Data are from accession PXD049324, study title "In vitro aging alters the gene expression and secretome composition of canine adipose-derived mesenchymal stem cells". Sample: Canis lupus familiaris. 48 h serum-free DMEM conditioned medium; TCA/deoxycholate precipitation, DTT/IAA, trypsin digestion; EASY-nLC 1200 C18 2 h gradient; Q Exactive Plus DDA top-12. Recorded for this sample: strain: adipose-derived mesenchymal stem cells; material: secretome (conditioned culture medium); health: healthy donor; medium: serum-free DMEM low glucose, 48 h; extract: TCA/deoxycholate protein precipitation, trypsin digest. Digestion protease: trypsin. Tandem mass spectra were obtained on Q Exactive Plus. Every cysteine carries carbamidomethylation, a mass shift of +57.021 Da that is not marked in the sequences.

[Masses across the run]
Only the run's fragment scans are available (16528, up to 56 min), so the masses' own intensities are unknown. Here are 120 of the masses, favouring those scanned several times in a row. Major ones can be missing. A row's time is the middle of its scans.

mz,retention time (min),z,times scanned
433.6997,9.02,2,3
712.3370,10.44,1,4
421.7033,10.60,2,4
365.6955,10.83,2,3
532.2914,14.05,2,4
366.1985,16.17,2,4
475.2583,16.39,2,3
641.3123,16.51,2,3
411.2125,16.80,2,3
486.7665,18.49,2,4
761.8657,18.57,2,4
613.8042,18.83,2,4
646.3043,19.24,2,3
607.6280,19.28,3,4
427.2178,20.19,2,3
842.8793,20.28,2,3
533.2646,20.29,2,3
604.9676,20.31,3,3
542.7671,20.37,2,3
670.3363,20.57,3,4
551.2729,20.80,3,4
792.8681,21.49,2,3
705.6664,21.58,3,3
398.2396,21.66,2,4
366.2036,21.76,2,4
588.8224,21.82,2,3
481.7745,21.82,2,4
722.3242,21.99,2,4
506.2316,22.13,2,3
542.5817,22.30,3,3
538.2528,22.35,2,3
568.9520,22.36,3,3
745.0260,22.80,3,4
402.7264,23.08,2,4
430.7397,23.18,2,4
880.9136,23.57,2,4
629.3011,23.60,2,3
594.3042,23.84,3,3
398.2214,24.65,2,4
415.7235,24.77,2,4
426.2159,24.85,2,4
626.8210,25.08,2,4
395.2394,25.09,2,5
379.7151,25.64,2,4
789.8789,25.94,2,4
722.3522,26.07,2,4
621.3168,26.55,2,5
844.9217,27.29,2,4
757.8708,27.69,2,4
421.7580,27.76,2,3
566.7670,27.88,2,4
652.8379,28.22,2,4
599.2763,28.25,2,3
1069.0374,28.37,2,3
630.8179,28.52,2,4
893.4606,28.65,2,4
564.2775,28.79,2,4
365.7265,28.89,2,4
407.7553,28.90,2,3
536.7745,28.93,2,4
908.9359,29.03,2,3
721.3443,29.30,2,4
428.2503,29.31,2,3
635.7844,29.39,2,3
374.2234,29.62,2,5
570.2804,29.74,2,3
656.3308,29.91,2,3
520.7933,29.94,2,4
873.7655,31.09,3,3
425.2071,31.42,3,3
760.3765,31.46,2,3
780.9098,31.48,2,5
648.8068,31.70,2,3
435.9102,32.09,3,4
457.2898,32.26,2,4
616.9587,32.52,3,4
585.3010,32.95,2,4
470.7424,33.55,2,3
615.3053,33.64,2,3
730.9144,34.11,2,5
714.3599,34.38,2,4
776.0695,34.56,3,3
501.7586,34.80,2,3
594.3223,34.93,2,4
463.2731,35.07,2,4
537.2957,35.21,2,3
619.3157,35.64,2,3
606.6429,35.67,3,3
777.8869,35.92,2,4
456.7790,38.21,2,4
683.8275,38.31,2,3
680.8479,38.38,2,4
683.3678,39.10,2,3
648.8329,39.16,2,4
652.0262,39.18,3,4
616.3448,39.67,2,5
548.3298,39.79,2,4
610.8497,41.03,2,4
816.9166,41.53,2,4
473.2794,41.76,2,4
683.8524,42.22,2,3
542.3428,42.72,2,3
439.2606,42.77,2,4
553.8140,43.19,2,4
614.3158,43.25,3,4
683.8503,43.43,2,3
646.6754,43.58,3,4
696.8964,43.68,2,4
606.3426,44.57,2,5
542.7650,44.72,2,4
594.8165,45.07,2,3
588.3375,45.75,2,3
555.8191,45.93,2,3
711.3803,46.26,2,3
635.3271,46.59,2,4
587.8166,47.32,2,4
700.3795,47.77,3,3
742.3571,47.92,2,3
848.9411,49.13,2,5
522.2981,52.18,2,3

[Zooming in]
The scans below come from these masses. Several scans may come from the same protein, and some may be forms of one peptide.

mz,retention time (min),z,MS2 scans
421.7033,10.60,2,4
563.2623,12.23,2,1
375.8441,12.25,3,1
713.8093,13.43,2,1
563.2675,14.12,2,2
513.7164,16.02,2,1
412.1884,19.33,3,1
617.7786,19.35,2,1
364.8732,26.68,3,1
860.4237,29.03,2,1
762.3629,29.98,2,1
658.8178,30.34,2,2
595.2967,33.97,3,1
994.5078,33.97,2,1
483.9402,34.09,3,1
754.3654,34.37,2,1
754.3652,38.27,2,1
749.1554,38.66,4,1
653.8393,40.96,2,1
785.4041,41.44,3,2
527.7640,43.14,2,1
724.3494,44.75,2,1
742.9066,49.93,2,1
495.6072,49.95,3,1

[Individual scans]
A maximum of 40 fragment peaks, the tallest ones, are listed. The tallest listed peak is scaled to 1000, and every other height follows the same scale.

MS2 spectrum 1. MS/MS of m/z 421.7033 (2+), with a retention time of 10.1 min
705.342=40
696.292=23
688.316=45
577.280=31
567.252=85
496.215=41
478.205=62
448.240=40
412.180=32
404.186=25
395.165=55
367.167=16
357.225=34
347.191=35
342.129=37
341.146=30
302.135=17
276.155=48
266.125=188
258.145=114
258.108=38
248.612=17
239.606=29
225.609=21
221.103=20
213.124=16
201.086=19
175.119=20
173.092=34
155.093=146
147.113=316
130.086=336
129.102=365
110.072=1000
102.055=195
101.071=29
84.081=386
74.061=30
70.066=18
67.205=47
Marked peaks:
  147.113 y1 +K
  276.155 y2 +E
  347.191 y3 +A
  448.240 y4 +T
  577.280 y5 +E
  705.342 y6 +Q
  266.125 b2 +HQ
  395.165 b3 +E
  496.215 b4 +T
  248.612 b4++
  567.252 b5 +A
  696.292 b6 +E
  129.102 y1-H2O
  130.086 y1-NH3
  258.145 y2-H2O
  688.316 y6-NH3
  478.205 b4-H2O
  239.606 b4-H2O++
  367.167 a3
  173.092 int TA
  201.086 int AE
  258.108 int QE
  302.135 int ETA
  74.061 imm. T
  84.081 imm. K-NH3
  101.071 imm. Q
  102.055 imm. E
  110.072 imm. H
Peptide call: HQETAEK [almost certain]
From: Follistatin-related protein 1 (FSTL1, A0A8C0RGH3)

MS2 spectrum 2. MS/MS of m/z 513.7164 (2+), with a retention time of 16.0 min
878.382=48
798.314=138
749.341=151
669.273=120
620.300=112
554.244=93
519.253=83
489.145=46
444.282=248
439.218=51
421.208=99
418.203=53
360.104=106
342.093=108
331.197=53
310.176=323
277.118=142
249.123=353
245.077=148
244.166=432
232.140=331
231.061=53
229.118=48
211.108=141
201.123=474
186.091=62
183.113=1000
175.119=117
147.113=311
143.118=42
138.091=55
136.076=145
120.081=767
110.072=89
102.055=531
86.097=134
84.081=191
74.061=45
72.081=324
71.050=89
Marked peaks:
  147.113 y1 +K
  310.176 y2 +Y
  439.218 y3 +E
  554.244 y4 +D
  669.273 y5 +D
  798.314 y6 +E
  229.118 b2 +EV
  421.208 y3-H2O
  211.108 b2-H2O
  102.055 a1
  201.123 a2
  342.093 int EDD-H2O
  360.104 int EDD
  489.145 int EDDE
  72.081 imm. V
  84.081 imm. K-NH3
  136.076 imm. Y
Peptide call: EVEDDEYK [almost certain]
From: Endoplasmin (HSP90B1, P41148)

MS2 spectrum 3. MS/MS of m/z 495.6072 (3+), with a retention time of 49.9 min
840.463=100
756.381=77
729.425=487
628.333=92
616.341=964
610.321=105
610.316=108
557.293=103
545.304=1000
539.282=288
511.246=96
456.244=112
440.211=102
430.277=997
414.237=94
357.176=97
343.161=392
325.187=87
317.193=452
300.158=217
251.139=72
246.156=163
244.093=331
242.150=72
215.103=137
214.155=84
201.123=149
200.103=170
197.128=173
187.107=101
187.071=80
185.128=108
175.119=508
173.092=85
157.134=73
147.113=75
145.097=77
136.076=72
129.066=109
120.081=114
Marked peaks:
  175.119 y1 +R
  246.156 y2 +A
  317.193 y3 +A
  430.277 y4 +L
  545.304 y5 +D
  616.341 y6 +A
  729.425 y7 +L
  215.103 b2 +VD
  343.161 b3 +Q
  456.244 b4 +L
  557.293 b5 +T
  628.333 b6 +A
  756.381 b7 +Q
  300.158 y6-NH3++
  840.463 y8-NH3
  539.282 b5-H2O
  610.321 b6-H2O
  187.107 a2
  145.097 int TA-CO
  157.134 int LA-CO
  173.092 int TA
  185.128 int LA
  187.071 int AD
  200.103 int AQ
  214.155 int QL-CO
  242.150 int QL
  244.093 int DQ
  357.176 int DQL
  414.237 int QLTA
Peptide call: VDQLTAQLADLAAR [almost certain]
From: Vinculin (VCL, A0A8C0REK5)

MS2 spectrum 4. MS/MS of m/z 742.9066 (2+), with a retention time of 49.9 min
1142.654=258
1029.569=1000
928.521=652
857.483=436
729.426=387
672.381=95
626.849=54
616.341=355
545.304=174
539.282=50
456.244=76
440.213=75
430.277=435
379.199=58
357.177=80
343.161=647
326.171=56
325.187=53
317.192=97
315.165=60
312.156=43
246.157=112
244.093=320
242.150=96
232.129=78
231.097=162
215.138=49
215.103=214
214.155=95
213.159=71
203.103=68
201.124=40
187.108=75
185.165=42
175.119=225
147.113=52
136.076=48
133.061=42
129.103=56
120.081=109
Same neutral mass as scan 3, at another charge and at about the same time. Recurring here: scan 3's b4, y1, y2, y3, y4, y5, y6 and y7.
Marked peaks:
  175.119 y1 +R
  246.157 y2 +A
  317.192 y3 +A
  430.277 y4 +L
  545.304 y5 +D
  616.341 y6 +A
  729.426 y7 +L
  857.483 y8 +Q
  928.521 y9 +A
  1029.569 y10 +T
  1142.654 y11 +L
  215.103 b2 +VD
  343.161 b3 +Q
  456.244 b4 +L
  626.849 y12-H2O++
  539.282 b5-H2O
  187.108 a2
  315.165 a3
  214.155 int QL-CO
  215.138 int LT
  242.150 int QL
  244.093 int DQ
  357.177 int DQL
Peptide call: VDQLTAQLADLAAR [almost certain]
From: Vinculin (VCL, A0A8C0REK5)

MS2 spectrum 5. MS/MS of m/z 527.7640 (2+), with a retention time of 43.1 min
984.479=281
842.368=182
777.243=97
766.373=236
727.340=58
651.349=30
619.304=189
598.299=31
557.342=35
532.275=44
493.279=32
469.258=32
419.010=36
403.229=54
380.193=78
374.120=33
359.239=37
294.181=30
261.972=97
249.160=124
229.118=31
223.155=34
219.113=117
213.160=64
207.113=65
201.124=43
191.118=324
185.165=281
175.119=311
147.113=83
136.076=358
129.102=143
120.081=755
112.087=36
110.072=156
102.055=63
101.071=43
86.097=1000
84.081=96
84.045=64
Marked peaks:
  175.119 y1 +R
  469.258 y3 +FF
  598.299 y4 +E
  727.340 y5 +E
  842.368 y6 +D
  213.160 b2 +LV
  185.165 a2
  374.120 int DEE
  84.045 imm. E-H2O
  86.097 imm. L/I
  102.055 imm. E
  112.087 imm. R-NH3
  120.081 imm. F
Peptide call: LVDEEFFR [almost certain]
From: Microtubule associated protein 1S (MAP1S, A0A8I3PYU6)

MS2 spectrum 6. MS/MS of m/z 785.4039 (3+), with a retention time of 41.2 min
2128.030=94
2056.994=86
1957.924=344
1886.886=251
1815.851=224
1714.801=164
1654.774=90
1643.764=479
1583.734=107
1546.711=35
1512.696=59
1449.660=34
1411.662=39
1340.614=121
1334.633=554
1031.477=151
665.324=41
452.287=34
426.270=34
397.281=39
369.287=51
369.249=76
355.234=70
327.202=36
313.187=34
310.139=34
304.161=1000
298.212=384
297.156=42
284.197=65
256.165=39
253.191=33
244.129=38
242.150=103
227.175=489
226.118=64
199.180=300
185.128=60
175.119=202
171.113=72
Marked peaks:
  175.119 y1 +R
  304.161 y2 +E
  665.324 y5 +VFD
  1334.633 y11
  1449.660 y12 +D
  1546.711 y13 +P
  1643.764 y14 +P
  1714.801 y15 +A
  1815.851 y16 +T
  1886.886 y17 +A
  1957.924 y18 +A
  2056.994 y19 +V
  2128.030 y20 +A
  227.175 b2 +LL
  298.212 b3 +A
  397.281 b4 +V
  199.180 a2
  369.287 a4
  171.113 int AV
  185.128 int LA
  226.118 int AAT-H2O
  242.150 int AVA
  244.129 int AAT
  284.197 int LAV
  310.139 int PPD
  313.187 int AVAA
  355.234 int LAVA
Peptide call: LLAVAATAPPDAPSREEVFDER [almost certain]
From: Vinculin (VCL, A0A8C0REK5)

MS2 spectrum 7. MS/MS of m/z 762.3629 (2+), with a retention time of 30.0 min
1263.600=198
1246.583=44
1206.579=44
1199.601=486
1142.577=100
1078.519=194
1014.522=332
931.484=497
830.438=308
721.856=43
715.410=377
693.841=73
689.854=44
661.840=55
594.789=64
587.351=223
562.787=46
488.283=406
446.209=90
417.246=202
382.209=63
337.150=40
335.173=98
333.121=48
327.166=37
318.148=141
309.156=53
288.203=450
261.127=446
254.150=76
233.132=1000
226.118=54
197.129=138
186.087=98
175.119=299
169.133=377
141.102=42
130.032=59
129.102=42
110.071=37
Marked peaks:
  175.119 y1 +R
  288.203 y2 +L
  417.246 y3 +E
  488.283 y4 +A
  587.351 y5 +V
  715.410 y6 +Q
  830.438 y7 +D
  931.484 y8 +T
  1078.519 y9 +M(+15.99)
  1206.579 y10 +Q
  1263.600 y11 +G
  261.127 b2 +M(+15.99)L
  318.148 b3 +G
  446.209 b4 +Q
  1014.522 y9-CH4SO
  1142.577 y10-CH4SO
  594.789 y10-H2O++
  1199.601 y11-CH4SO
  1246.583 y11-NH3
  197.129 b2-CH4SO
  254.150 b3-CH4SO
  382.209 b4-CH4SO
  233.132 a2
  186.087 int GQ
  333.121 int GQM(+15.99)
Peptide call: M(+15.99)LGQM(+15.99)TDQVAELR [almost certain]
From: Vinculin (VCL, A0A8C0REK5)

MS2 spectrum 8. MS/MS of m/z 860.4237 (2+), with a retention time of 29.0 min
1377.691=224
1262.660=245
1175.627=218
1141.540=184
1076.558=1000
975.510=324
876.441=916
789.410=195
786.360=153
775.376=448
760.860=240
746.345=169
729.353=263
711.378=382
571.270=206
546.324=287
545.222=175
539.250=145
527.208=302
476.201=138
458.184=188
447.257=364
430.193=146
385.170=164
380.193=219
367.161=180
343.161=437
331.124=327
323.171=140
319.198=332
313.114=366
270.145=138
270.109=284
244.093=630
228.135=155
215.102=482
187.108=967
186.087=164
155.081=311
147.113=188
Marked peaks:
  147.113 y1 +K
  319.198 y3 +TA
  447.257 y4 +Q
  546.324 y5 +V
  789.410 y7 +NE
  876.441 y8 +S
  975.510 y9 +V
  1076.558 y10 +T
  1175.627 y11 +V
  1262.660 y12 +S
  1377.691 y13 +D
  215.102 b2 +DV
  343.161 b3 +Q
  458.184 b4 +D
  545.222 b5 +S
  527.208 b5-H2O
  187.108 a2
  430.193 a4
  228.135 int VQ
  244.093 int QD
  313.114 int QDS-H2O
  331.124 int QDS
Peptide call: DVQDSVTVSNEVQTAK [almost certain]
From: F-actin-capping protein subunit alpha (CAPZA1, A0A8C0SIZ0)

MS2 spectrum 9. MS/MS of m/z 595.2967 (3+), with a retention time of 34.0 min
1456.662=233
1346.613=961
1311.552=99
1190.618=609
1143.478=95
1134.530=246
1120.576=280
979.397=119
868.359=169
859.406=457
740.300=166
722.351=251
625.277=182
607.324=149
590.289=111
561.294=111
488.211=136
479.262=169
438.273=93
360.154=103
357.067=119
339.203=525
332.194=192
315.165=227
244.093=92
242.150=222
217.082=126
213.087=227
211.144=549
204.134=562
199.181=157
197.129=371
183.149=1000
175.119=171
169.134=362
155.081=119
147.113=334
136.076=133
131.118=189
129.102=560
Marked peaks:
  147.113 y1 +K
  204.134 y2 +G
  332.194 y3 +Q
  479.262 y4 +F
  607.324 y5 +Q
  722.351 y6 +D
  859.406 y7 +H
  1134.530 y9 +FQ
  1346.613 y11 +PD
  197.129 b2 +VP
  438.273 b4 +LQ
  129.102 y1-H2O
  315.165 y3-NH3
  590.289 y5-NH3
  1456.662 y12-H2O
  169.134 a2
  183.149 int PL-CO
  211.144 int PL
  213.087 int PD
  242.150 int LQ
  244.093 int DQ
  339.203 int PLQ
  360.154 int PDF
  488.211 int QPDF
  625.277 int PDFQH
  740.300 int PDFQHD
Peptide call: VPLQPDFQHDQFQGK [almost certain]
From: Lipocalin 2 (LCN2, A0A8C0SRA0)

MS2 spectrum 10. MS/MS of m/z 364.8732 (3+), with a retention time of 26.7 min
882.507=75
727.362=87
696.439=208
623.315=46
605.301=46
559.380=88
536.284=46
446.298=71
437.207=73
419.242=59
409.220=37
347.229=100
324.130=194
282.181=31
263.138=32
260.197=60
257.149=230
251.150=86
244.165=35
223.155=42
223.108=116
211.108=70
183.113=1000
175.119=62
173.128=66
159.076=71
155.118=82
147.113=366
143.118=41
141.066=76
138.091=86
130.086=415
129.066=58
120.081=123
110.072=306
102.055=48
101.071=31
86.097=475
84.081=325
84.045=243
Marked peaks: none
Peptide call: unidentified

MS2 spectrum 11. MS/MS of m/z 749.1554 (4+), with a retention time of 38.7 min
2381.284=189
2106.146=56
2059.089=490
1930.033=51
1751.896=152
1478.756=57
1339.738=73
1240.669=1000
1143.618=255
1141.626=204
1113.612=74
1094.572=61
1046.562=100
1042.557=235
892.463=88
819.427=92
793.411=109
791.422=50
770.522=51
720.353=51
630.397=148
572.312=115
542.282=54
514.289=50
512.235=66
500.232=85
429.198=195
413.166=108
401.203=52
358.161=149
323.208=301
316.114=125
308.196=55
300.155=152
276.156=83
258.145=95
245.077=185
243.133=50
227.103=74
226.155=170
Marked peaks:
  276.156 y2 +EK
  793.411 y7
  1046.562 y9 +PR
  1143.618 y10 +P
  572.312 y10++
  1240.669 y11 +P
  1751.896 y16
  2059.089 y19 +PPL
  2381.284 y22 +PPK
  300.155 b3 +LAD
  429.198 b4 +E
  542.282 b5 +L
  258.145 y2-H2O
  819.427 b16-NH3++
  1930.033 b19-H2O
  401.203 a4
  514.289 a5
  226.155 int PK
  227.103 int PE
  243.133 int EL
  245.077 int DE
  308.196 int PPL
  316.114 int ADE
  323.208 int PPK
  358.161 int DEL
  413.166 int PEGE
  512.235 int PEGEV
  630.397 int PPKPPL
Peptide call: LADELAPPKPPLPEGEVPPPRPPPPEEK [highly likely]
From: Vinculin (VCL, A0A8C0REK5)

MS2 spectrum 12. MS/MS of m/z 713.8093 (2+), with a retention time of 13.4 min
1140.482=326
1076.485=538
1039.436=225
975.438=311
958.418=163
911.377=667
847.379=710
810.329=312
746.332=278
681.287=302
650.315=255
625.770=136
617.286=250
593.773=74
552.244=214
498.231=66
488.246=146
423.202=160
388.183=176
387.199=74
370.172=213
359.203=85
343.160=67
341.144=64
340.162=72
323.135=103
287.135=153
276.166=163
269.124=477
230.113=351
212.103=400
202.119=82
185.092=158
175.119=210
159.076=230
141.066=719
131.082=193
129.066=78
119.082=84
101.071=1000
Marked peaks:
  175.119 y1 +R
  276.166 y2 +T
  423.202 y3 +M(+15.99)
  552.244 y4 +E
  681.287 y5 +E
  810.329 y6 +E
  911.377 y7 +T
  1039.436 y8 +Q
  1140.482 y9 +T
  159.076 b2 +GT
  287.135 b3 +Q
  388.183 b4 +T
  617.286 b6 +QT
  746.332 b7 +E
  359.203 y3-CH4SO
  488.246 y4-CH4SO
  847.379 y7-CH4SO
  975.438 y8-CH4SO
  1076.485 y9-CH4SO
  625.770 y10-H2O++
  141.066 b2-H2O
  269.124 b3-H2O
  370.172 b4-H2O
  498.231 b5-H2O
  131.082 a2
  202.119 int TQ-CO
  212.103 int TQ-H2O
  230.113 int TQ
  101.071 imm. Q
Peptide call: GTQTQTEEEM(+15.99)TR [almost certain]
From: Follistatin-related protein 1 (FSTL1, A0A8C0RGH3)

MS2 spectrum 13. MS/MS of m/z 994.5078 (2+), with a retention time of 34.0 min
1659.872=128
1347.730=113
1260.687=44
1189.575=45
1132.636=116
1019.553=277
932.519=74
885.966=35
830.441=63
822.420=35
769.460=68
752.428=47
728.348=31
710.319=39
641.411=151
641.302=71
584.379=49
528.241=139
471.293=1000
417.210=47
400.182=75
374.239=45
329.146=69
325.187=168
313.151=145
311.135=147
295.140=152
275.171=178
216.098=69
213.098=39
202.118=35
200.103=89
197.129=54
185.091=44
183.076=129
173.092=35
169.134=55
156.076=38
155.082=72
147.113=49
Marked peaks:
  147.113 y1 +K
  275.171 y2 +Q
  374.239 y3 +V
  471.293 y4 +P
  584.379 y5 +L
  769.460 y7 +QG
  932.519 y8 +Y
  1019.553 y9 +S
  1132.636 y10 +I
  1260.687 y11 +Q
  1347.730 y12 +S
  1659.872 y15 +PSQ
  830.441 y15++
  329.146 b3 +EAQ
  752.428 y7-NH3
  885.966 y16-NH3++
  183.076 b2-H2O
  311.135 b3-H2O
  710.319 b7-H2O
  173.092 a2
  169.134 int PV-CO
  185.091 int PS
  197.129 int PV
  200.103 int AQ
  216.098 int SQ
  295.140 int QPS-H2O
  313.151 int QPS
  325.187 int PVQ
  400.182 int PSQS
  528.241 int PSQSQ
Peptide call: EAQPSQSQISYQGLPVQK [almost certain]
From: Latent-transforming growth factor beta-binding protein 1 (LTBP1, A0A8P0SBA8)

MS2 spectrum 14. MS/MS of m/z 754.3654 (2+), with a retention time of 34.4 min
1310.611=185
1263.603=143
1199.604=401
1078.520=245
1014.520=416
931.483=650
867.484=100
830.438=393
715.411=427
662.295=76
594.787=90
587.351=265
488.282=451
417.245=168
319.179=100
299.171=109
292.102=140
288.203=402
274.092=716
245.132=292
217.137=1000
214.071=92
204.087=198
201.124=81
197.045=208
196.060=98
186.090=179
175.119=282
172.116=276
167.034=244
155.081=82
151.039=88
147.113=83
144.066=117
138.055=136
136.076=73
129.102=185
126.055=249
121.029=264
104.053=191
Relative to scan 7, this peptide measures about 15.99 Da lighter. Shared peaks include that scan's y3, y4, y5, y6, y7, y8, y9 and y11. Shifted by that mass: that scan's b2 to 245.132.
Marked peaks:
  175.119 y1 +R
  288.203 y2 +L
  417.245 y3 +E
  488.282 y4 +A
  587.351 y5 +V
  715.411 y6 +Q
  830.438 y7 +D
  931.483 y8 +T
  1078.520 y9 +M(+15.99)
  1263.603 y11 +GQ
  245.132 b2 +ML
  1014.520 y9-CH4SO
  594.787 y10-H2O++
  1199.604 y11-CH4SO
  217.137 a2
  299.171 int LGQ
  104.053 imm. M
Peptide call: MLGQM(+15.99)TDQVAELR [almost certain]
From: Vinculin (VCL, A0A8C0REK5)

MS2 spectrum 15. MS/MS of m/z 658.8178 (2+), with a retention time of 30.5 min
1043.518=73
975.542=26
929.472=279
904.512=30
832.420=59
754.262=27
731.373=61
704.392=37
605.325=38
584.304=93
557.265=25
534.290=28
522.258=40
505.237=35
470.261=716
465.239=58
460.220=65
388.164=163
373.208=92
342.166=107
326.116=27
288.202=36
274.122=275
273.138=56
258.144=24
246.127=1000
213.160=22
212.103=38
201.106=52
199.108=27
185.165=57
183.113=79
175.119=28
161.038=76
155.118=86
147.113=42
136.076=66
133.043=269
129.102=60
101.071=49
Marked peaks:
  147.113 y1 +K
  373.208 y3 +PE
  470.261 y4 +P
  584.304 y5 +N
  731.373 y6 +F
  832.420 y7 +T
  929.472 y8 +P
  465.239 y8++
  1043.518 y9 +N
  522.258 y9++
  274.122 b2 +CL
  388.164 b3 +N
  129.102 y1-H2O
  258.144 y2-H2O
  133.043 a1
  246.127 a2
  199.108 int PT
  212.103 int NP
  460.220 int NPTF
Peptide call: CLNPTFNPPEK [almost certain]
From: Follistatin-related protein 1 (FSTL1, A0A8C0RGH3)

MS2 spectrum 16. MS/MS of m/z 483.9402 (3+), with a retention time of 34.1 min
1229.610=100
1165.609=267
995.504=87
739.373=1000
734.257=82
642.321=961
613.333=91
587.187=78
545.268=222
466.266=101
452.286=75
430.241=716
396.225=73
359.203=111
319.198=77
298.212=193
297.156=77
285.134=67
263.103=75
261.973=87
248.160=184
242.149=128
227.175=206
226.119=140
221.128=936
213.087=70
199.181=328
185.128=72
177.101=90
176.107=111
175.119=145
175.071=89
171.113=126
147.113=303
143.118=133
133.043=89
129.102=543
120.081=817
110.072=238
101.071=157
Compared with scan 6, this peptide measures about 904.39 Da lighter. Shared peaks include that scan's b2, b3 and y1. Shifted by that mass: that scan's y11 to 430.241 (y4 here), y12 to 545.268 (y5 here), y13 to 642.321 (y6 here), y14 to 739.373 (y7 here).
Marked peaks:
  175.119 y1 +R
  359.203 y3 +PS
  430.241 y4 +A
  545.268 y5 +D
  642.321 y6 +P
  739.373 y7 +P
  227.175 b2 +LL
  298.212 b3 +A
  199.181 a2
  143.118 int AV-CO
  171.113 int AV
  185.128 int LA
  213.087 int PD
  242.149 int AVA
Peptide call: LLAVAATAPPDAPSR [almost certain]
From: Vinculin (VCL, A0A8C0REK5)

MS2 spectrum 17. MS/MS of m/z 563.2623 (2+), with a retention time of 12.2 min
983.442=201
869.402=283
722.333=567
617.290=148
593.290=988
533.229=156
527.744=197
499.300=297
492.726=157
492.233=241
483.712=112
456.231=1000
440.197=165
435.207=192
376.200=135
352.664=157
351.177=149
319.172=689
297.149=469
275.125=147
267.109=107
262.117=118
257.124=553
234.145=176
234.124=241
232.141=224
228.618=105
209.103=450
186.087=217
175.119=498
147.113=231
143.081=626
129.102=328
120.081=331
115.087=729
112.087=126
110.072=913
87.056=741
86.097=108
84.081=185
Marked peaks:
  175.119 y1 +R
  232.141 y2 +G
  319.172 y3 +S
  456.231 y4 +H
  593.290 y5 +H
  297.149 y5++
  722.333 y6 +E
  869.402 y7 +F
  435.207 y7++
  983.442 y8 +N
  527.744 y9++ +A
  143.081 b2 +AA
  257.124 b3 +N
  352.664 y6-H2O++
  483.712 y8-NH3++
  115.087 a2
  186.087 int AN
  234.124 int NF-CO
  262.117 int NF
  267.109 int EH
  275.125 int HH
  87.056 imm. N
  110.072 imm. H
  112.087 imm. R-NH3
  120.081 imm. F
Peptide call: AANFEHHSGR [almost certain]
From: Vinculin (VCL, A0A8C0REK5)

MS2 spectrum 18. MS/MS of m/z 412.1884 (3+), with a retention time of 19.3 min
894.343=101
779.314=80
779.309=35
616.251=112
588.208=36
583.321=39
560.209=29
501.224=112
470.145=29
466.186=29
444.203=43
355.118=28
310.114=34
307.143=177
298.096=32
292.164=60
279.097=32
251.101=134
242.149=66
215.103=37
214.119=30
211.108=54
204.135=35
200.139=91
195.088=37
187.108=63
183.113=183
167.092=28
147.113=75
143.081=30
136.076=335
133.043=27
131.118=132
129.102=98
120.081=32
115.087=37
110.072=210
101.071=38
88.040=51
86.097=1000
Marked peaks:
  147.113 y1 +K
  307.143 y2 +C
  444.203 y3 +H
  501.224 y4 +G
  616.251 y5 +D
  779.314 y6 +Y
  894.343 y7 +D
  242.149 b2 +IQ
  129.102 y1-H2O
  167.092 int GH-CO
  187.108 int VD-CO
  195.088 int GH
  215.103 int VD
  251.101 int DY-CO
  279.097 int DY
  298.096 int HC
  310.114 int DGH
  355.118 int GHC
  470.145 int DGHC
  86.097 imm. L/I
  88.040 imm. D
  101.071 imm. Q
  110.072 imm. H
  133.043 imm. C(cam)
  136.076 imm. Y
Peptide call: IQVDYDGHCK [almost certain]
From: Follistatin-related protein 1 (FSTL1, A0A8C0RGH3)

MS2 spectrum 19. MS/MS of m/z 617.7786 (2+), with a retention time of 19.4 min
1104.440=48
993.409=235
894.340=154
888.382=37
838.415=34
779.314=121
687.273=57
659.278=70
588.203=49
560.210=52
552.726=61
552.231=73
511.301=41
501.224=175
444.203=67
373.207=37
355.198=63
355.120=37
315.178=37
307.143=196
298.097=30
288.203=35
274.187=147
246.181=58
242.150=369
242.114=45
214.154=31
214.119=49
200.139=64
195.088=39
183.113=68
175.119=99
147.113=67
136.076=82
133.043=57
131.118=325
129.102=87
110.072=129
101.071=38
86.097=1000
Same neutral mass as scan 18, in a different charge state and at about the same time. Recurring here: that scan's b2, y1, y2, y3, y4, y6 and y7.
Marked peaks:
  147.113 y1 +K
  307.143 y2 +C
  444.203 y3 +H
  501.224 y4 +G
  779.314 y6 +YD
  894.340 y7 +D
  993.409 y8 +V
  242.150 b2 +IQ
  129.102 y1-H2O
  1104.440 y9-NH3
  552.231 y9-H2O++
  552.726 y9-NH3++
  214.154 a2
  195.088 int GH
  298.097 int HC
  355.120 int GHC
  86.097 imm. L/I
  101.071 imm. Q
  110.072 imm. H
  133.043 imm. C(cam)
  136.076 imm. Y
Peptide call: IQVDYDGHCK [almost certain]
From: Follistatin-related protein 1 (FSTL1, A0A8C0RGH3)

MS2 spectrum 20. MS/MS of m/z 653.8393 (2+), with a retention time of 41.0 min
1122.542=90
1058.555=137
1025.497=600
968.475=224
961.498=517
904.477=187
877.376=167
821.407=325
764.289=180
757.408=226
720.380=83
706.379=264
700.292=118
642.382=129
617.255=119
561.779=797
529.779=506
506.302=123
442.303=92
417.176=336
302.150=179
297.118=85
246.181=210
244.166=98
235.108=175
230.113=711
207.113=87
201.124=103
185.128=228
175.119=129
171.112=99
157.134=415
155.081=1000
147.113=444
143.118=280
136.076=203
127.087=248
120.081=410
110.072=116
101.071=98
Marked peaks:
  147.113 y1 +K
  246.181 y2 +V
  506.302 y4 +M(+15.99)I
  706.379 y6 +AE
  821.407 y7 +D
  968.475 y8 +F
  1025.497 y9 +G
  1122.542 y10 +P
  561.779 y10++
  185.128 b2 +LA
  442.303 y4-CH4SO
  642.382 y6-CH4SO
  757.408 y7-CH4SO
  904.477 y8-CH4SO
  961.498 y9-CH4SO
  1058.555 y10-CH4SO
  529.779 y10-CH4SO++
  157.134 a2
  302.150 int PGF
  417.176 int PGFD
  617.255 int PGFDAE
  120.081 imm. F
Peptide call: LAPGFDAEM(+15.99)IVK [almost certain]
From: peptidylprolyl isomerase (FKBP9, A0A8C0RZR3)

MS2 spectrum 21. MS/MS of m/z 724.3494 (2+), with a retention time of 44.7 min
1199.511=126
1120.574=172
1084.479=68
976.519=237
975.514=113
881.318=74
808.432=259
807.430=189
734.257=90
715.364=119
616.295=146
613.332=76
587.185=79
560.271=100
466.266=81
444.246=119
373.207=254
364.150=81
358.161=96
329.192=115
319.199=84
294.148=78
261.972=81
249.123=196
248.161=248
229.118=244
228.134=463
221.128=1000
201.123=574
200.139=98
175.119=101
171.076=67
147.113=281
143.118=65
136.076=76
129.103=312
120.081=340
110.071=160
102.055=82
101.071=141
Marked peaks:
  147.113 y1 +K
  373.207 y3 +PE
  444.246 y4 +A
  616.295 y6 +GD
  715.364 y7 +V
  229.118 b2 +DI
  358.161 b3 +E
  129.103 y1-H2O
  201.123 a2
  102.055 imm. E
  120.081 imm. F
Peptide call: DIEFEVVGDAPEK [almost certain]
From: SUMO-activating enzyme subunit 2 (UBA2, A0A8C0M2R3)
Probably co-isolated: TFDSSCHFFATK (2+), giving y2 248.161, b2 249.123, y3 319.199, b3 364.150, y4 466.266, y5 613.332, y10 1199.511

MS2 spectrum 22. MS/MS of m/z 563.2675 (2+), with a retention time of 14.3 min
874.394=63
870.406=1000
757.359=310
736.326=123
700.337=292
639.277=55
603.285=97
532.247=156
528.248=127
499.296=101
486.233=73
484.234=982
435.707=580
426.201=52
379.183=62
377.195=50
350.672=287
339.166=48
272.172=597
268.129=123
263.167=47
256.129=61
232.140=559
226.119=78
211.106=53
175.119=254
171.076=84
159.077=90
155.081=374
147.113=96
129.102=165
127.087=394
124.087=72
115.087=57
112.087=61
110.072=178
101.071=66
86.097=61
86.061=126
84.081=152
Marked peaks:
  175.119 y1 +R
  272.172 y2 +P
  486.233 y11++
  155.081 b2 +GP
  226.119 b3 +A
  127.087 a2
  256.129 int GPT
  112.087 imm. R-NH3
Peptide call: GPAGGGGPTSDPR [more likely than not]; else PGPPGSQGESGR [less likely]
The fragments do not clearly separate these candidates.
From: Inverted formin 2 (A0A8C0MC85), if the peptide is right

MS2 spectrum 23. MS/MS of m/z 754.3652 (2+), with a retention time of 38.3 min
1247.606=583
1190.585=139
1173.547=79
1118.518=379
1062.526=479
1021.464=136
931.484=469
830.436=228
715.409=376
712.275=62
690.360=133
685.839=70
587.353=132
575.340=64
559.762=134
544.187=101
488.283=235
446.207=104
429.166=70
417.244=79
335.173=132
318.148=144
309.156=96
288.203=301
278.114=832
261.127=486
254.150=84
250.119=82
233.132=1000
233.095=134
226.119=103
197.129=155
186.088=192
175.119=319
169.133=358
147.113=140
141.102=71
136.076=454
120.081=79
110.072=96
The same precursor as scan 14, but 4 min later. A modification may sit on another residue here, which would move the fragments between the two sites. Shared peaks include that scan's y1, y2, y3, y4, y5, y6, y7 and y8.
Marked peaks:
  175.119 y1 +R
  288.203 y2 +L
  417.244 y3 +E
  488.283 y4 +A
  587.353 y5 +V
  715.409 y6 +Q
  830.436 y7 +D
  931.484 y8 +T
  1062.526 y9 +M
  1190.585 y10 +Q
  1247.606 y11 +G
  261.127 b2 +M(+15.99)L
  318.148 b3 +G
  446.207 b4 +Q
  1173.547 y10-NH3
  197.129 b2-CH4SO
  254.150 b3-CH4SO
  233.132 a2
  186.088 int GQ
  233.095 int MT
Peptide call: M(+15.99)LGQMTDQVAELR [almost certain]
From: Vinculin (VCL, A0A8C0REK5)

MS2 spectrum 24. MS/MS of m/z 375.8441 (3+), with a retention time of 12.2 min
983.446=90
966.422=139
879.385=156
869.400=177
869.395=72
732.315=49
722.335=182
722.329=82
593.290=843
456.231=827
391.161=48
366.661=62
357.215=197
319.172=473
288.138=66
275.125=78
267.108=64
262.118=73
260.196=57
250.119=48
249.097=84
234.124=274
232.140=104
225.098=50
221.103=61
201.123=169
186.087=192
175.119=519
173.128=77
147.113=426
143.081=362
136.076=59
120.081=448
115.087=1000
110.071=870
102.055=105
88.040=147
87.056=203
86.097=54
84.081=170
The same neutral mass as scan 17, in a different charge state and at about the same time. The peaks in common include that scan's y1, y2, y3, y4, y5, y6, y7 and y8.
Marked peaks:
  175.119 y1 +R
  232.140 y2 +G
  319.172 y3 +S
  456.231 y4 +H
  593.290 y5 +H
  722.335 y6 +E
  869.400 y7 +F
  983.446 y8 +N
  143.081 b2 +AA
  966.422 y8-NH3
  115.087 a2
  186.087 int AN
  225.098 int HS
  234.124 int NF-CO
  249.097 int EH-H2O
  262.118 int NF
  267.108 int EH
  275.125 int HH
  391.161 int NFE
  87.056 imm. N
  102.055 imm. E
  110.071 imm. H
  120.081 imm. F
Peptide call: AANFEHHSGR [almost certain]
From: Vinculin (VCL, A0A8C0REK5)

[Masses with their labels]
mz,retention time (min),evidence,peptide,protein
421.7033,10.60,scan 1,HQETAEK,FSTL1
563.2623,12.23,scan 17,AANFEHHSGR,VCL
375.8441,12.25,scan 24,AANFEHHSGR,VCL
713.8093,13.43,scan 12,GTQTQTEEEM(+15.99)TR,FSTL1
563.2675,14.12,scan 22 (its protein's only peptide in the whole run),GPAGGGGPTSDPR (uncertain),"Inverted formin 2 (A0A8C0MC85), if the peptide is right (rests on one peptide)"
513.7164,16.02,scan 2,EVEDDEYK,HSP90B1
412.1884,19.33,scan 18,IQVDYDGHCK,FSTL1
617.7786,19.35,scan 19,IQVDYDGHCK,FSTL1
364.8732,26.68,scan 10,unknown,-
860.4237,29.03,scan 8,DVQDSVTVSNEVQTAK,CAPZA1
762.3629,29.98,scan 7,M(+15.99)LGQM(+15.99)TDQVAELR,VCL
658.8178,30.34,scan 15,CLNPTFNPPEK,FSTL1
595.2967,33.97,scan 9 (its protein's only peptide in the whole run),VPLQPDFQHDQFQGK,LCN2 (rests on one peptide)
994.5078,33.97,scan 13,EAQPSQSQISYQGLPVQK,LTBP1
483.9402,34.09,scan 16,LLAVAATAPPDAPSR,VCL
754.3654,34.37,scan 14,MLGQM(+15.99)TDQVAELR,VCL
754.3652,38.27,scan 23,M(+15.99)LGQMTDQVAELR,VCL
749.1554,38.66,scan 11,LADELAPPKPPLPEGEVPPPRPPPPEEK,VCL
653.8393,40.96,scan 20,LAPGFDAEM(+15.99)IVK,FKBP9
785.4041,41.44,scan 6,LLAVAATAPPDAPSREEVFDER,VCL
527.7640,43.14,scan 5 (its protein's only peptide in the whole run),LVDEEFFR,MAP1S (rests on one peptide)
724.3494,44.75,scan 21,DIEFEVVGDAPEK,UBA2
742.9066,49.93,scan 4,VDQLTAQLADLAAR,VCL
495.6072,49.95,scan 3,VDQLTAQLADLAAR,VCL

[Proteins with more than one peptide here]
- Scans 1, 12, 15, 18 and 19: 4 peptides of Follistatin-related protein 1 (FSTL1, A0A8C0RGH3). These scans cover residues 329-338, 460-470, 513-524 and 532-538 of its 547 residues.
- Scans 3, 4, 6, 7, 11, 14, 16, 17, 23 and 24: 6 peptides of Vinculin (VCL, A0A8C0REK5). These scans cover residues 327-339, 548-561, 608-639 and 854-881 of its 1134 residues.